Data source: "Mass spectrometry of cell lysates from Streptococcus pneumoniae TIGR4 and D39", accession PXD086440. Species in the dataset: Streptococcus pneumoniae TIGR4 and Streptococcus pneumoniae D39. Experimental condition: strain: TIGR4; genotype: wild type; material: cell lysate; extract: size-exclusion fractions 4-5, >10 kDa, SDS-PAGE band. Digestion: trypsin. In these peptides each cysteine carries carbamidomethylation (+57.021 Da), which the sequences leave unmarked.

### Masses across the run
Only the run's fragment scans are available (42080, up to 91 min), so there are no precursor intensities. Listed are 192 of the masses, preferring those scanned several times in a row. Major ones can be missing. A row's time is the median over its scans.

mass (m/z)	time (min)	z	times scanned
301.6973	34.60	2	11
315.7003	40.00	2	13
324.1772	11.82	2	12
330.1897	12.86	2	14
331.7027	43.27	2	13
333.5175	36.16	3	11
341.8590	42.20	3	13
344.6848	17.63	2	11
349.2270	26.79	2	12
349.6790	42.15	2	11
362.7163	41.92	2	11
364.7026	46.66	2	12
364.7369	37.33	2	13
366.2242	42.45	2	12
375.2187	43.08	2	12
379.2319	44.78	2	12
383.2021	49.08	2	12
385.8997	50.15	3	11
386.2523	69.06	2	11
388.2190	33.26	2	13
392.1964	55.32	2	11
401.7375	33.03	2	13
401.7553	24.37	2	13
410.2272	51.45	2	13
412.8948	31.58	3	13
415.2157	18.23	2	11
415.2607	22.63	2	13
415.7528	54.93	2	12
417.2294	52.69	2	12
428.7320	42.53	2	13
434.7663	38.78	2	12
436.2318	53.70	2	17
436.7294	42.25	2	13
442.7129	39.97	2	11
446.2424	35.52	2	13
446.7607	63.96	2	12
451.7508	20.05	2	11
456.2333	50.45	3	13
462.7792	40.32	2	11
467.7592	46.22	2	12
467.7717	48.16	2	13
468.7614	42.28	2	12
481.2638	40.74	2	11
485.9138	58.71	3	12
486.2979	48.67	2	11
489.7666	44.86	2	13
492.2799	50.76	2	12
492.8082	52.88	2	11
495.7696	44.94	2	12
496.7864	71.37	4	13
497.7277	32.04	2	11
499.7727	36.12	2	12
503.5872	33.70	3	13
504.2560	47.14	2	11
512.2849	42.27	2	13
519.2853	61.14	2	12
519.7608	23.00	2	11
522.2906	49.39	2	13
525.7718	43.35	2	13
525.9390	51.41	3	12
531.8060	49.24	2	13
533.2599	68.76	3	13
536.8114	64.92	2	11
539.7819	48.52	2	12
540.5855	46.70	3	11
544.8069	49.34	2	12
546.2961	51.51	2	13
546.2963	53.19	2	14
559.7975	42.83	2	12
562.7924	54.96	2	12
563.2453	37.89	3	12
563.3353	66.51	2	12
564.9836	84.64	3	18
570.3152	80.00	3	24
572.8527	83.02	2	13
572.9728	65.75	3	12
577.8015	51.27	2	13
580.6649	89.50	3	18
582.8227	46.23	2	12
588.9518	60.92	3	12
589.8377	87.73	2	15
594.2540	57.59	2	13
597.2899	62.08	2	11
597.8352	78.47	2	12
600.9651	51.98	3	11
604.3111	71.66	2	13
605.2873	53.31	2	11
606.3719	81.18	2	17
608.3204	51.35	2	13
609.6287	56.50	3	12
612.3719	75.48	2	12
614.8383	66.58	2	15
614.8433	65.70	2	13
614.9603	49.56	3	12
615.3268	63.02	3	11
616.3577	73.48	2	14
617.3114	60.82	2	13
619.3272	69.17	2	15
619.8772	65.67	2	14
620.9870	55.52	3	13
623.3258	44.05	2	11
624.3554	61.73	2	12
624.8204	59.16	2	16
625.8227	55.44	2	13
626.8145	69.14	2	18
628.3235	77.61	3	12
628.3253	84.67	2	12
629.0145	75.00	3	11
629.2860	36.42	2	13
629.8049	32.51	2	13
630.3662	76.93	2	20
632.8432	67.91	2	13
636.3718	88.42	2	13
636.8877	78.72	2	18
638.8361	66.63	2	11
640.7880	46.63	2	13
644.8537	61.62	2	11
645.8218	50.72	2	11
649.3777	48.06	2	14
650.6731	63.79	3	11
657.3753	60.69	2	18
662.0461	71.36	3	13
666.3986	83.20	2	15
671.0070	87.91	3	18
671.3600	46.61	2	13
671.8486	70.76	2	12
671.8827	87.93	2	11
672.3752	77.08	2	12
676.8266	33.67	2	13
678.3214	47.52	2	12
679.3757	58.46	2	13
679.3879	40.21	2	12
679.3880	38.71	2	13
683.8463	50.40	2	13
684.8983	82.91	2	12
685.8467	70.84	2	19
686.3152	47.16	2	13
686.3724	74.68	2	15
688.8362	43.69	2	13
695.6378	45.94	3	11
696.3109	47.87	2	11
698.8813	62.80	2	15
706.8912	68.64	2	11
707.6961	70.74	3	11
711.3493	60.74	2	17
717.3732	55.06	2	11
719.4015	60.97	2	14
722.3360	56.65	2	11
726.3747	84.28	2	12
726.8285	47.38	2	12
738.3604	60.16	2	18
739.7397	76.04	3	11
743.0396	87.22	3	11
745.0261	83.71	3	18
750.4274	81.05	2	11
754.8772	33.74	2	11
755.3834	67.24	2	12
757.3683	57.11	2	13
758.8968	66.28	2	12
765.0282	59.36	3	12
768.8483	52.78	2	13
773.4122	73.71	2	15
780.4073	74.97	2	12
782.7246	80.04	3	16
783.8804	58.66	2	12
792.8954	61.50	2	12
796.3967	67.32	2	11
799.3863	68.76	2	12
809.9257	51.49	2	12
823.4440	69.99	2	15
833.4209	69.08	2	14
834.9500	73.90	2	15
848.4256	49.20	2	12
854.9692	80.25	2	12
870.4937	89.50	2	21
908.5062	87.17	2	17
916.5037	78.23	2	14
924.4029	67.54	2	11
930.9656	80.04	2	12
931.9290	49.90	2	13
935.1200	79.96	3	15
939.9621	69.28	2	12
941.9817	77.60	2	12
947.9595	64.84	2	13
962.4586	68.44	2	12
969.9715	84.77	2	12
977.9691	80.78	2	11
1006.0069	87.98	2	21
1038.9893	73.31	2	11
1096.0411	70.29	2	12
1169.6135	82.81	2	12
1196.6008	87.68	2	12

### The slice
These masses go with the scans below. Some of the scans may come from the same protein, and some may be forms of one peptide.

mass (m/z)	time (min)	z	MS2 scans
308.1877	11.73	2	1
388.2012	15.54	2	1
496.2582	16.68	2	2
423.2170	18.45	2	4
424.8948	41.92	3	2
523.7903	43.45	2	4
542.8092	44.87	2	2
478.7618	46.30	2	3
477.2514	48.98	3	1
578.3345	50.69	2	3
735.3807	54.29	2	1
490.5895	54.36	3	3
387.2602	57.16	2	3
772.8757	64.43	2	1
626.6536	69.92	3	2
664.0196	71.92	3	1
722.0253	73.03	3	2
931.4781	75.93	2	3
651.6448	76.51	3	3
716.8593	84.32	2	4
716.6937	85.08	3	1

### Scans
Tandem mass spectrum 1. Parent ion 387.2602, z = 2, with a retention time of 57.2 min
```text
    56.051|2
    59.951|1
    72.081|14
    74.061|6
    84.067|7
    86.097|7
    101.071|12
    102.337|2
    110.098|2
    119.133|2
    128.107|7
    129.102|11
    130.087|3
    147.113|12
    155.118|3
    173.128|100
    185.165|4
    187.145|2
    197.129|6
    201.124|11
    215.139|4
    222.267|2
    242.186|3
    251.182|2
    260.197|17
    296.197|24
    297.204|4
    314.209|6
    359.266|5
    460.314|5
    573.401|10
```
Proposed sequence: TVLTVLK
Confidence: secure
Alternatives: none found
Annotated peaks: a(2) at 173.128; b(3)-H2O at 296.197; y(2) at 260.197; Imm-V at 72.081; y(1) at 147.113; y(1)-H2O at 129.102; b(2) at 201.124; y(5) at 573.401; Imm-L/I at 86.097; b(3) at 314.209; int. LT-H2O at 197.129; a(1) at 74.061; y(4) at 460.314; y(3) at 359.266; int. LT at 215.139; y(2)-H2O at 242.186; y(1)-NH3 at 130.087; int. LT-CO at 187.145

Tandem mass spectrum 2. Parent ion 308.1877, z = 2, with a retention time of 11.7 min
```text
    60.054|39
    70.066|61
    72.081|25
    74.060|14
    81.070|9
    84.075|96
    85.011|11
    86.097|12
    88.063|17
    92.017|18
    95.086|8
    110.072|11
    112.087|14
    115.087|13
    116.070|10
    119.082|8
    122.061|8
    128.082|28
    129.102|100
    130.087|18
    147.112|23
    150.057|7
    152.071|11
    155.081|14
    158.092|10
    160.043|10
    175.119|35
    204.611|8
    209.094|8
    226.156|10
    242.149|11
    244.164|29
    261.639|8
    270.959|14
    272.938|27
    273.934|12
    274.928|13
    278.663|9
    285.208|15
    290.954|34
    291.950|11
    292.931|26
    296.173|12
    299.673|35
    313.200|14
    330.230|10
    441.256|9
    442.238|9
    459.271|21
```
Proposed sequence: no reliable match

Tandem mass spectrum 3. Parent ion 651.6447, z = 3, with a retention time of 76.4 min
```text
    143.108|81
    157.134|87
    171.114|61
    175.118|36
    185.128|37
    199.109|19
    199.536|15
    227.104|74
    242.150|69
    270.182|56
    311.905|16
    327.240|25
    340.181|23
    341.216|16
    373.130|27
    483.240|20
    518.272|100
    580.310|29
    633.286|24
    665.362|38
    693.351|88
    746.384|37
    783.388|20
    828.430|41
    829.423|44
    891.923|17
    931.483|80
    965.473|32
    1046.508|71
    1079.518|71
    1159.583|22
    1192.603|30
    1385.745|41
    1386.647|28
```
Proposed sequence: VASMDEQINHYFETIR
Confidence: probable
Alternatives: none found
Annotated peaks: y(8) at 1079.518; b(2) at 171.114; y(6) at 828.430; y(5) at 665.362; y(1) at 175.118; y(7) at 965.473; y(9) at 1192.603; y(7) 2+ at 483.240; y(14) 2+ at 891.923

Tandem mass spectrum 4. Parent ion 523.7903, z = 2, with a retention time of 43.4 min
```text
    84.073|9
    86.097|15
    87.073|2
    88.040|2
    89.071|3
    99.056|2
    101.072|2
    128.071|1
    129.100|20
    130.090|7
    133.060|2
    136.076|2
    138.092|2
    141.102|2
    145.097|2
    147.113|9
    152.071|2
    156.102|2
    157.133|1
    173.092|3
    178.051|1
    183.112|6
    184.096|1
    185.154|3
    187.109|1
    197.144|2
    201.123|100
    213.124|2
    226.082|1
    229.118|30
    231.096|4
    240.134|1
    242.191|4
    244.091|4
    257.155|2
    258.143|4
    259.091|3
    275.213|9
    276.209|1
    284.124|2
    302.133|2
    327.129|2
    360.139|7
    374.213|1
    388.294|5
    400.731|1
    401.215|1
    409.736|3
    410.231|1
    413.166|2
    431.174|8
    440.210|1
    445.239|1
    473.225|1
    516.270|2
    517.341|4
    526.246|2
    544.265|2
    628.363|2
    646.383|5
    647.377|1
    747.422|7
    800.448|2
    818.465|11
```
Proposed sequence: DLATEEIKK
Confidence: secure
Alternatives: none found
Annotated peaks: a(2) at 201.123; b(2) at 229.118; Imm-L/I at 86.097; y(7) at 818.465; y(1) at 147.113; y(6) at 747.422; int. TEE at 360.139; y(3) at 388.294; y(5) at 646.383; int. TE at 231.096; y(4) at 517.341; int. EE at 259.091; y(7) 2+ at 409.736; int. AT at 173.092; int. AT-CO at 145.097; a(1) at 88.040; y(7)-H2O at 800.448; y(5)-H2O at 628.363; int. TEEI at 473.225; y(6) 2+ at 374.213; y(7)-H2O 2+ at 400.731; y(7)-NH3 2+ at 401.215

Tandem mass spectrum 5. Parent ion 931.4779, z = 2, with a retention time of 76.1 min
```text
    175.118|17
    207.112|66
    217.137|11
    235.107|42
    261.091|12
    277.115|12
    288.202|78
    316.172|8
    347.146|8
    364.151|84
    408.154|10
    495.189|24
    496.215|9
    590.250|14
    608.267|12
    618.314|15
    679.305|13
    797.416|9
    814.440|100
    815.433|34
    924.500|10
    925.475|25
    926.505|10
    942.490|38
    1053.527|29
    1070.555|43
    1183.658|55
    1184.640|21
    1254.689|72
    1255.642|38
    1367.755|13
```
Proposed sequence: SFEMIALQQPVSQDLR
Confidence: secure
Alternatives: none found
Annotated peaks: y(7) at 814.440; b(3) at 364.151; y(2) at 288.202; y(11) at 1254.689; a(2) at 207.112; y(10) at 1183.658; y(9) at 1070.555; b(2) at 235.107; y(8) at 942.490; y(9)-NH3 at 1053.527; y(8)-NH3 at 925.475; b(4) at 495.189; y(1) at 175.118; y(5) at 618.314; y(12) at 1367.755; b(6) at 679.305; int. FE at 277.115; int. EM at 261.091; b(5) at 608.267; y(8)-H2O at 924.500; y(7)-NH3 at 797.416

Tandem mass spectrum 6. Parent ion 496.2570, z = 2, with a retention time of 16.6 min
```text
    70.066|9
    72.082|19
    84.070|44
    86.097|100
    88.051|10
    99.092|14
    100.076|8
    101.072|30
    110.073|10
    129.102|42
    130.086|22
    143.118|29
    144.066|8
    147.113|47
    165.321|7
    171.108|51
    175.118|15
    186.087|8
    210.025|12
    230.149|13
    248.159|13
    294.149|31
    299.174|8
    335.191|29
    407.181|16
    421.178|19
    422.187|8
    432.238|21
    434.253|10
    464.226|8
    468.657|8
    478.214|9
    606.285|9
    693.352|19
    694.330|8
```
Proposed sequence: LGQSGDVSTK
Confidence: secure
Alternatives: none found
Annotated peaks: Imm-L/I at 86.097; y(1) at 147.113; y(1)-H2O at 129.102; Imm-Q at 101.072; a(2) at 143.118; y(3) at 335.191; y(1)-NH3 at 130.086; y(7) at 693.352; Imm-V at 72.082; y(2)-H2O at 230.149; y(2) at 248.159; y(4) at 434.253; b(3) at 299.174; int. GQ at 186.087

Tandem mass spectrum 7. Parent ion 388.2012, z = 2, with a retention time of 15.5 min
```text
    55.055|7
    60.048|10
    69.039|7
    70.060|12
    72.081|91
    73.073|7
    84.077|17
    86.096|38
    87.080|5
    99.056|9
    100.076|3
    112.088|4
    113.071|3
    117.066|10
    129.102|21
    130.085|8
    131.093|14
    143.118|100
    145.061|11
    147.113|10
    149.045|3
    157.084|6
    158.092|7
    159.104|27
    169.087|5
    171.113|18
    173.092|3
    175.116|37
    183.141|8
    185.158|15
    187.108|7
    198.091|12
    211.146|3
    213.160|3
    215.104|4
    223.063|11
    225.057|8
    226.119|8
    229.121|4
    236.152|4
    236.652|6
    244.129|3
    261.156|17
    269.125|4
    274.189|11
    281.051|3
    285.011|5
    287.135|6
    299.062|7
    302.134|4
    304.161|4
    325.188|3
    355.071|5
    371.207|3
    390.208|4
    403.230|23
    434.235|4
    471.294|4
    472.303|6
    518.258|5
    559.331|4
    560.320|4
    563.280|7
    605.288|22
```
Proposed sequence: AVSDVER
Confidence: secure
Alternatives: none found
Annotated peaks: a(2) at 143.118; Imm-V at 72.081; y(1) at 175.116; y(3) at 403.230; y(5) at 605.288; b(2) at 171.113; y(1)-NH3 at 158.092; int. VS at 187.108; y(2)-NH3 at 287.135; y(4) at 518.258; int. VSD at 302.134; y(2) at 304.161; int. DV at 215.104; Imm-R-NH3 at 112.088

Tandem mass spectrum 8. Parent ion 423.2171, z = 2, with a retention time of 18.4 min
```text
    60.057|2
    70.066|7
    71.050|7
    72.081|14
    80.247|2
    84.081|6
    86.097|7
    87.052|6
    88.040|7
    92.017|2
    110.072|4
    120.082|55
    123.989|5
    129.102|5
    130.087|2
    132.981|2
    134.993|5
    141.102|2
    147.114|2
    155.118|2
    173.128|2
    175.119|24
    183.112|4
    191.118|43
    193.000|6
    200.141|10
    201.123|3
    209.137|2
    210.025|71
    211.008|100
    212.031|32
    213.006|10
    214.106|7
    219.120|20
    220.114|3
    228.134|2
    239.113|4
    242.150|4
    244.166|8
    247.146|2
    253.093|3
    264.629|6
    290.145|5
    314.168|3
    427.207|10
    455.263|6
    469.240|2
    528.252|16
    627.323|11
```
Proposed sequence: AFVTHDR
Confidence: secure
Alternatives: none found
Annotated peaks: Imm-F at 120.082; a(2) at 191.118; y(1) at 175.119; y(4) at 528.252; Imm-V at 72.081; y(5) at 627.323; y(3) at 427.207; Imm-D at 88.040; y(4) 2+ at 264.629; y(2) at 290.145; Imm-H at 110.072; y(5) 2+ at 314.168

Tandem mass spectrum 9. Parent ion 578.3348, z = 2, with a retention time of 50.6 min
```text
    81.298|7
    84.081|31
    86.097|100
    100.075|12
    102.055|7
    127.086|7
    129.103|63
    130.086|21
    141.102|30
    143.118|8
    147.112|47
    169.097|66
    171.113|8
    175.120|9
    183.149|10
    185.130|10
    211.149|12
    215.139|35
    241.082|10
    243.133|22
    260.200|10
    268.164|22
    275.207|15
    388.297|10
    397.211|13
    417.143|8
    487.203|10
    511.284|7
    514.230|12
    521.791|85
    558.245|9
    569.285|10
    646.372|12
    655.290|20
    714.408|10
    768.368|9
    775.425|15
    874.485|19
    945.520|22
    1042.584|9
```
Proposed sequence: IPAVEEEIKK
Confidence: secure
Alternatives: none found
Annotated peaks: Imm-L/I at 86.097; y(9) 2+ at 521.791; int. PA at 169.097; y(1)-H2O at 129.103; y(1) at 147.112; int. EI-CO at 215.139; Imm-K-NH3 at 84.081; int. PA-CO at 141.102; int. EI at 243.133; y(8) at 945.520; int. PAV at 268.164; y(1)-NH3 at 130.086; int. PAVEEE at 655.290; y(7) at 874.485; y(2) at 275.207; y(6) at 775.425; y(5) at 646.372; a(2) at 183.149; int. VEEE at 487.203; y(3) at 388.297; b(7) at 768.368; y(9) at 1042.584; int. AV at 171.113; int. AV-CO at 143.118; Imm-E at 102.055

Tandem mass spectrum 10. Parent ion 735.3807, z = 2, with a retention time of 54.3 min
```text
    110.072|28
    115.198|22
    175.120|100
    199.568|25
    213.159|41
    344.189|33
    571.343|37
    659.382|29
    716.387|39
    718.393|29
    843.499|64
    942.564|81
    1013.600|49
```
Proposed sequence: M[+15.9949]GDHAVAIAQATIR
Confidence: probable
Alternatives: none found
Annotated peaks: y(1) at 175.120; y(9) at 942.564; y(8) at 843.499; y(10) at 1013.600; y(6) at 659.382; Imm-H at 110.072

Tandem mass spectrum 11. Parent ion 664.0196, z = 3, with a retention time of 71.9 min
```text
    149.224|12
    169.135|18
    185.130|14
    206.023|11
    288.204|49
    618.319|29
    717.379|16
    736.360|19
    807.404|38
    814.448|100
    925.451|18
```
Compared with scan 5, the neutral mass is about 128.10 Da heavier. Shared peaks include scan 5's y(2), y(5) and y(7). Shifted by that mass: scan 5's b(5) to 736.360 (b(6) here), b(6) to 807.404 (b(7) here).
Proposed sequence: KSFEMIALQQPVSQDLR
Confidence: probable
Alternatives: none found
Annotated peaks: y(7) at 814.448; y(2) at 288.204; b(7) at 807.404; y(5) at 618.319; b(6) at 736.360; y(6) at 717.379

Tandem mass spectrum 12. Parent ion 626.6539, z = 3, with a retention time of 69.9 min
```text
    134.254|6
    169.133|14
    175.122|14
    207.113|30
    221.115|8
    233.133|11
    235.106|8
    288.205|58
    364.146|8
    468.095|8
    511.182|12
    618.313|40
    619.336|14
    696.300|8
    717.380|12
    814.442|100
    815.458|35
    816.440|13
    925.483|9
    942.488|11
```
Against scan 5, the neutral mass is about 16.00 Da heavier. Recurring here: that scan's b(2), b(3), y(1), y(2), y(5), y(7) and y(8). Moved by the same mass: that scan's b(4) to 511.182.
Proposed sequence: SFEM[+15.9949]IALQQPVSQDLR
Confidence: secure
Alternatives: none found
Annotated peaks: y(7) at 814.442; y(2) at 288.205; y(5) at 618.313; a(2) at 207.113; y(11)-NH3 2+ at 619.336; y(1) at 175.122; b(4) at 511.182; y(6) at 717.380; y(8) at 942.488; y(8)-NH3 at 925.483; b(2) at 235.106; b(3) at 364.146

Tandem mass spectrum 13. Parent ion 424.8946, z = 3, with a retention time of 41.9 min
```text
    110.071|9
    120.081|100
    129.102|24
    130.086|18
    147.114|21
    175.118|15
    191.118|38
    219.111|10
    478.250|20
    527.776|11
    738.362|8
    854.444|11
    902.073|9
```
Against scan 8, the neutral mass is about 427.24 Da heavier. Shifted by that mass, divided by the ion's charge: scan 8's y(3) to 854.444 (y(7) here), y(4) 2+ to 478.250 (y(8) 2+ here), y(5) 2+ to 527.776 (y(9) 2+ here).
Proposed sequence: AFVTHDRDLAK
Confidence: probable
Alternatives: none found
Annotated peaks: Imm-F at 120.081; a(2) at 191.118; y(1)-H2O at 129.102; y(1) at 147.114; y(8) 2+ at 478.250; y(1)-NH3 at 130.086; y(9) 2+ at 527.776; y(7) at 854.444; b(2) at 219.111; Imm-H at 110.071

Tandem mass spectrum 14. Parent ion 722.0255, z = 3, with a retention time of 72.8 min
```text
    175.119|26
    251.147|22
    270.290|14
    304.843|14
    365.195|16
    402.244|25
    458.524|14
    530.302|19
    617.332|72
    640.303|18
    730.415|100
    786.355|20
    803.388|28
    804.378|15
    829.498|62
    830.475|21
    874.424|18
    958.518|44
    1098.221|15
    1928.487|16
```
Proposed sequence: LHNQFYAM[+15.9949]GQEVLSQINR
Confidence: secure
Alternatives: none found
Annotated peaks: y(6) at 730.415; y(5) at 617.332; y(7) at 829.498; y(8) at 958.518; b(6) at 803.388; y(1) at 175.119; y(3) at 402.244; b(2) at 251.147; b(6)-NH3 at 786.355; y(4) at 530.302; b(7) at 874.424; b(3) at 365.195

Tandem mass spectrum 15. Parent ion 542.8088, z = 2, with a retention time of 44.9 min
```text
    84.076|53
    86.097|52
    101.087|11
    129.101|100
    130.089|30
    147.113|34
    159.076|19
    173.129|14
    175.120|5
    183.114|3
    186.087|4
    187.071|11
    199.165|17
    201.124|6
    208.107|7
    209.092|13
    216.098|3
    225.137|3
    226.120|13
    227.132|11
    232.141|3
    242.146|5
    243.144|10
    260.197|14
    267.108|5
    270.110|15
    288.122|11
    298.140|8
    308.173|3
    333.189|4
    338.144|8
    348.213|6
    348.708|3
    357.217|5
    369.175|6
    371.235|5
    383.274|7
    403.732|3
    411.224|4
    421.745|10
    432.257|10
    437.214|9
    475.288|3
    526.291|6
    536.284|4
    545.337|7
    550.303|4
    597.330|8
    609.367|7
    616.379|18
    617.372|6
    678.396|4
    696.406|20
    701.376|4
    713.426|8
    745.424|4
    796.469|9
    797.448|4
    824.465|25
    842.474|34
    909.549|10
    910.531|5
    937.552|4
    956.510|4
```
Proposed sequence: KNPEAIVTGR
Confidence: secure
Alternatives: none found
Annotated peaks: Imm-L/I at 86.097; y(8) at 842.474; y(8)-H2O at 824.465; y(6) at 616.379; b(2)-NH3 at 226.120; b(2) at 243.144; y(8) 2+ at 421.745; y(4) at 432.257; int. PEA at 298.140; y(5) at 545.337; y(1) at 175.120; y(7) at 745.424; y(9) at 956.510; int. PEAI at 411.224; y(3) at 333.189; y(2) at 232.141; b(2)-H2O at 225.137

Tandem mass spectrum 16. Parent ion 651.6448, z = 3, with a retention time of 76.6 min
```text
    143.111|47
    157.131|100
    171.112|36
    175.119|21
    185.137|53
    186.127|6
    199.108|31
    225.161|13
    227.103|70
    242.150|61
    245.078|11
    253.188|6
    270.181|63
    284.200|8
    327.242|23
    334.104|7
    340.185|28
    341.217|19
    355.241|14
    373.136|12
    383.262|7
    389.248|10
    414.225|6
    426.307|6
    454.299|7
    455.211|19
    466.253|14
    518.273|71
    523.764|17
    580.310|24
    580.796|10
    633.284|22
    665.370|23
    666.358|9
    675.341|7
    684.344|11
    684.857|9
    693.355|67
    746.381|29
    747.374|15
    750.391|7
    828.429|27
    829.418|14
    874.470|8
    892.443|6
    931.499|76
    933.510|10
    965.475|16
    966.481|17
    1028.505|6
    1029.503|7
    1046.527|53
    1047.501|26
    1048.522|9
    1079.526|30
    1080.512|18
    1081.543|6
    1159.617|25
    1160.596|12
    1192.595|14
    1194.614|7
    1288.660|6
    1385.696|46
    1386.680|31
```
The same precursor as scan 3 and at about the same time. Recurring here: that scan's b(2), y(1), y(5), y(6), y(7), y(8) and y(9).
Proposed sequence: VASMDEQINHYFETIR
Confidence: probable
Alternatives: none found
Annotated peaks: b(2) at 171.112; y(8) at 1079.526; y(6) at 828.429; y(5) at 665.370; y(1) at 175.119; y(7) isotope at 966.481; y(7) at 965.475; y(9) at 1192.595; y(3) at 389.248; y(3)-H2O 2+ at 186.127

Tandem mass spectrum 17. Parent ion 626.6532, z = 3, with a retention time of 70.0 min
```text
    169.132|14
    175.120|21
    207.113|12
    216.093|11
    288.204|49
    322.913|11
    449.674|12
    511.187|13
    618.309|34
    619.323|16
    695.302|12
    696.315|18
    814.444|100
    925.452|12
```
Same precursor as scan 12 and at about the same time. Recurring here: that scan's b(4), y(1), y(2) and y(7).
Proposed sequence: SFEM[+15.9949]IALQQPVSQDLR
Confidence: probable
Alternatives: none found
Annotated peaks: y(7) at 814.444; y(2) at 288.204; y(1) at 175.120; b(4) at 511.187; b(6) at 695.302; a(2) at 207.113

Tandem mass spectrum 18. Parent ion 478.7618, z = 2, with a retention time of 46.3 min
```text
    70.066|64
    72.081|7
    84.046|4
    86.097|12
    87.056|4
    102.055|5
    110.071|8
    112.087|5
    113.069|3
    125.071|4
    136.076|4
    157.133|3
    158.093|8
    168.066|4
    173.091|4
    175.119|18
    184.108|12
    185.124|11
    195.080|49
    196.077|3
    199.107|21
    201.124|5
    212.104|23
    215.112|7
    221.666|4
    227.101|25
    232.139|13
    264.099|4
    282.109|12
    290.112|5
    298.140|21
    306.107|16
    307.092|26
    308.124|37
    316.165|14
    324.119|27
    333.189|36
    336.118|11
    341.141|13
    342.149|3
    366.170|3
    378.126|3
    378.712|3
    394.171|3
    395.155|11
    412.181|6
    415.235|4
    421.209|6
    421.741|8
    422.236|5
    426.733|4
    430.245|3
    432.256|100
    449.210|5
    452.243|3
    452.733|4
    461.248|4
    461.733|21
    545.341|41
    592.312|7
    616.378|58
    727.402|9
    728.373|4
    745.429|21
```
Compared with scan 15, this peptide measures about 128.09 Da lighter. Recurring here: scan 15's y(1), y(2), y(3), y(4), y(5), y(6), y(7) and y(8) 2+.
Proposed sequence: NPEAIVTGR
Confidence: secure
Alternatives: none found
Annotated peaks: y(4) at 432.256; Imm-P at 70.066; y(6) at 616.378; y(5) at 545.341; y(3) at 333.189; b(3)-NH3 at 324.119; int. PE at 227.101; b(2) at 212.104; y(7) at 745.429; int. PE-CO at 199.107; int. PEA at 298.140; y(1) at 175.119; y(3)-NH3 at 316.165; y(2) at 232.139; b(3) at 341.141; a(2) at 184.108; Imm-L/I at 86.097; b(4)-NH3 at 395.155; y(7)-H2O at 727.402; y(8) 2+ at 421.741; y(1)-NH3 at 158.093; y(2)-NH3 at 215.112; Imm-V at 72.081; b(4) at 412.181; Imm-R-NH3 at 112.087; Imm-E at 102.055; int. VT at 201.124; Imm-E-H2O at 84.046; y(4)-NH3 at 415.235; a(1) at 87.056; b(4)-H2O at 394.171

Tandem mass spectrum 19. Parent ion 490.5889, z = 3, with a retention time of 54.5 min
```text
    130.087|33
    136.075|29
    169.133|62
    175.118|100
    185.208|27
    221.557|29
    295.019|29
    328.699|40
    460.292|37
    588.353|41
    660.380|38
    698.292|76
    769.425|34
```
Proposed sequence: M[+15.9949]GDHAVAIAQATIR
Confidence: probable
Alternatives: none found
Annotated peaks: y(1) at 175.118; b(7) at 698.292; y(5) at 588.353; y(4) at 460.292

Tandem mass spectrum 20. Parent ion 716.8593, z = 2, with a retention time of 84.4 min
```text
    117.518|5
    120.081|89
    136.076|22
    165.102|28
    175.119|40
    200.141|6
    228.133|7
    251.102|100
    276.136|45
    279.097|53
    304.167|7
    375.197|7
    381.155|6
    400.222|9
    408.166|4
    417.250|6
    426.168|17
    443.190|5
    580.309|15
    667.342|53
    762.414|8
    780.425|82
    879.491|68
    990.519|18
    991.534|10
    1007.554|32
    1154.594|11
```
Proposed sequence: DYFQVISYLER
Confidence: secure
Alternatives: none found
Annotated peaks: a(2) at 251.102; Imm-F at 120.081; y(6) at 780.425; y(7) at 879.491; y(5) at 667.342; b(2) at 279.097; int. FQ at 276.136; y(1) at 175.119; y(8) at 1007.554; Imm-Y at 136.076; y(8)-NH3 at 990.519; b(3) at 426.168; y(4) at 580.309; y(3)-NH3 at 400.222; y(6)-H2O at 762.414; y(2) at 304.167; int. QV at 228.133; y(3) at 417.250; int. QV-CO at 200.141

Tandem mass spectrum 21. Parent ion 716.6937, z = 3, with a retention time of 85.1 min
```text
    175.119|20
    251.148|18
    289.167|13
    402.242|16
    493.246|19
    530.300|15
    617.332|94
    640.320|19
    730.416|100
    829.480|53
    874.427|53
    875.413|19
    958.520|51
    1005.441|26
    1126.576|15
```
Against scan 14, this peptide measures about 16.00 Da lighter. Shared peaks include scan 14's b(7), y(1), y(3), y(4), y(5), y(6), y(7) and y(8).
Proposed sequence: LHNQFYAMGQEVLSQINR
Confidence: secure
Alternatives: none found
Annotated peaks: y(6) at 730.416; y(5) at 617.332; y(7) at 829.480; b(7) at 874.427; y(8) at 958.520; b(8) at 1005.441; y(1) at 175.119; b(5) at 640.320; b(4) at 493.246; b(2) at 251.148; y(3) at 402.242; y(10)-NH3 at 1126.576; y(4) at 530.300; y(2) at 289.167

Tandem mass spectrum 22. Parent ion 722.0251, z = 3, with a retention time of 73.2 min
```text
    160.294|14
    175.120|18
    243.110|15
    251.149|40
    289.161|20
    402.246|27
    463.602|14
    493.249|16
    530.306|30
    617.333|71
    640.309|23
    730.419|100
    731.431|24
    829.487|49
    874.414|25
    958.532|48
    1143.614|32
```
Same precursor as scan 14 and at about the same time. The peaks in common include scan 14's b(7), y(1), y(3), y(4), y(5), y(6), y(7) and y(8).
Proposed sequence: LHNQFYAM[+15.9949]GQEVLSQINR
Confidence: secure
Alternatives: none found
Annotated peaks: y(6) at 730.419; y(5) at 617.333; y(7) at 829.487; y(8) at 958.532; b(2) at 251.149; y(10) at 1143.614; y(4) at 530.306; y(3) at 402.246; b(7) at 874.414; b(5) at 640.309; y(2) at 289.161; y(1) at 175.120; b(4) at 493.249; int. NQ at 243.110

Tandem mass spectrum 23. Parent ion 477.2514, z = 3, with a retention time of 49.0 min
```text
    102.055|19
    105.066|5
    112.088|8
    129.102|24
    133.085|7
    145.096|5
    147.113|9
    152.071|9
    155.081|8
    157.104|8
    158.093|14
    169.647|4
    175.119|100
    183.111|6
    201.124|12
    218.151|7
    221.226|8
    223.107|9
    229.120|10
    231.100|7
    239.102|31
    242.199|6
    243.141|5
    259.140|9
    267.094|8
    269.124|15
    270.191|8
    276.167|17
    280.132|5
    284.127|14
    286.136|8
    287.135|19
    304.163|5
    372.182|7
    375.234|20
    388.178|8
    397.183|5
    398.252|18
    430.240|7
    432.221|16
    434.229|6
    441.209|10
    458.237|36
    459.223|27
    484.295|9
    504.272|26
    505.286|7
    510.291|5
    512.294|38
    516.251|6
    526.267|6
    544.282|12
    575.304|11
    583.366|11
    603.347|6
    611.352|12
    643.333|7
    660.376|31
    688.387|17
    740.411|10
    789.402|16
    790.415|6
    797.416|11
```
Proposed sequence: unidentified

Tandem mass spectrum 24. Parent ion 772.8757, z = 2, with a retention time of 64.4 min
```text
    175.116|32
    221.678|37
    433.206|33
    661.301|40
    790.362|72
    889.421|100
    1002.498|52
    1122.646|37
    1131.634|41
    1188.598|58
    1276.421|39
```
Proposed sequence: LNEGELVELDEER
Confidence: secure
Alternatives: none found
Annotated peaks: y(7) at 889.421; y(6) at 790.362; y(10) at 1188.598; y(8) at 1002.498; y(3) at 433.206; y(1) at 175.116

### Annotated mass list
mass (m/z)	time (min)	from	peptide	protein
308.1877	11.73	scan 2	no label	-
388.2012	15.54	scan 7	AVSDVER	Phosphate-specific transport system accessory protein PhoU (A0A0H2ZMB2)
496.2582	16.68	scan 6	LGQSGDVSTK	Band 7 domain-containing protein (A0A0H2ZQD8)
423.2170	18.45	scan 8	AFVTHDR	Phosphate-specific transport system accessory protein PhoU (A0A0H2ZMB2)
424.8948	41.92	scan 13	AFVTHDRDLAK	Phosphate-specific transport system accessory protein PhoU (A0A0H2ZMB2)
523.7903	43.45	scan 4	DLATEEIKK	Phosphate-specific transport system accessory protein PhoU (A0A0H2ZMB2)
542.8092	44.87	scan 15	KNPEAIVTGR	Phosphate-specific transport system accessory protein PhoU (A0A0H2ZMB2)
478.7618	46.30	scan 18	NPEAIVTGR	Phosphate-specific transport system accessory protein PhoU (A0A0H2ZMB2)
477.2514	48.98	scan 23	no label	-
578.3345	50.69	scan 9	IPAVEEEIKK	Phosphate-specific transport system accessory protein PhoU (A0A0H2ZMB2)
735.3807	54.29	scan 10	M[+15.9949]GDHAVAIAQATIR	Phosphate-specific transport system accessory protein PhoU (A0A0H2ZMB2)
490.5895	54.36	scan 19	M[+15.9949]GDHAVAIAQATIR	Phosphate-specific transport system accessory protein PhoU (A0A0H2ZMB2)
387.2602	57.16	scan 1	TVLTVLK	Phosphate-specific transport system accessory protein PhoU (A0A0H2ZMB2)
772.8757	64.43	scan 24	LNEGELVELDEER	Band 7 domain-containing protein (A0A0H2ZQD8)
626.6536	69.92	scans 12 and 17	SFEM[+15.9949]IALQQPVSQDLR	Phosphate-specific transport system accessory protein PhoU (A0A0H2ZMB2)
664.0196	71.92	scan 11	KSFEMIALQQPVSQDLR	Phosphate-specific transport system accessory protein PhoU (A0A0H2ZMB2)
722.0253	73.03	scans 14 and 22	LHNQFYAM[+15.9949]GQEVLSQINR	Phosphate-specific transport system accessory protein PhoU (A0A0H2ZMB2)
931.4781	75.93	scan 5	SFEMIALQQPVSQDLR	Phosphate-specific transport system accessory protein PhoU (A0A0H2ZMB2)
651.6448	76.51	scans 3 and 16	VASMDEQINHYFETIR	Phosphate-specific transport system accessory protein PhoU (A0A0H2ZMB2)
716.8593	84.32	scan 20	DYFQVISYLER	Phosphate-specific transport system accessory protein PhoU (A0A0H2ZMB2)
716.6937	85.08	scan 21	LHNQFYAMGQEVLSQINR	Phosphate-specific transport system accessory protein PhoU (A0A0H2ZMB2)

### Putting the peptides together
- Scans 1, 3, 4, 5, 7, 8, 9, 10, 11, 12, 13, 14, 15, 16, 17, 18, 19, 20, 21 and 22: 14 peptides of Phosphate-specific transport system accessory protein PhoU (SPD_1227, A0A0H2ZMB2). These scans cover residues 13-30, 34-44, 63-107, 114-123 and 150-194 of its 217 residues.
- Scans 6 and 24: 2 peptides of Band 7 domain-containing protein (SPD_1962, A0A0H2ZQD8). These scans cover residues 103-112 and 295-307 of its 335 residues.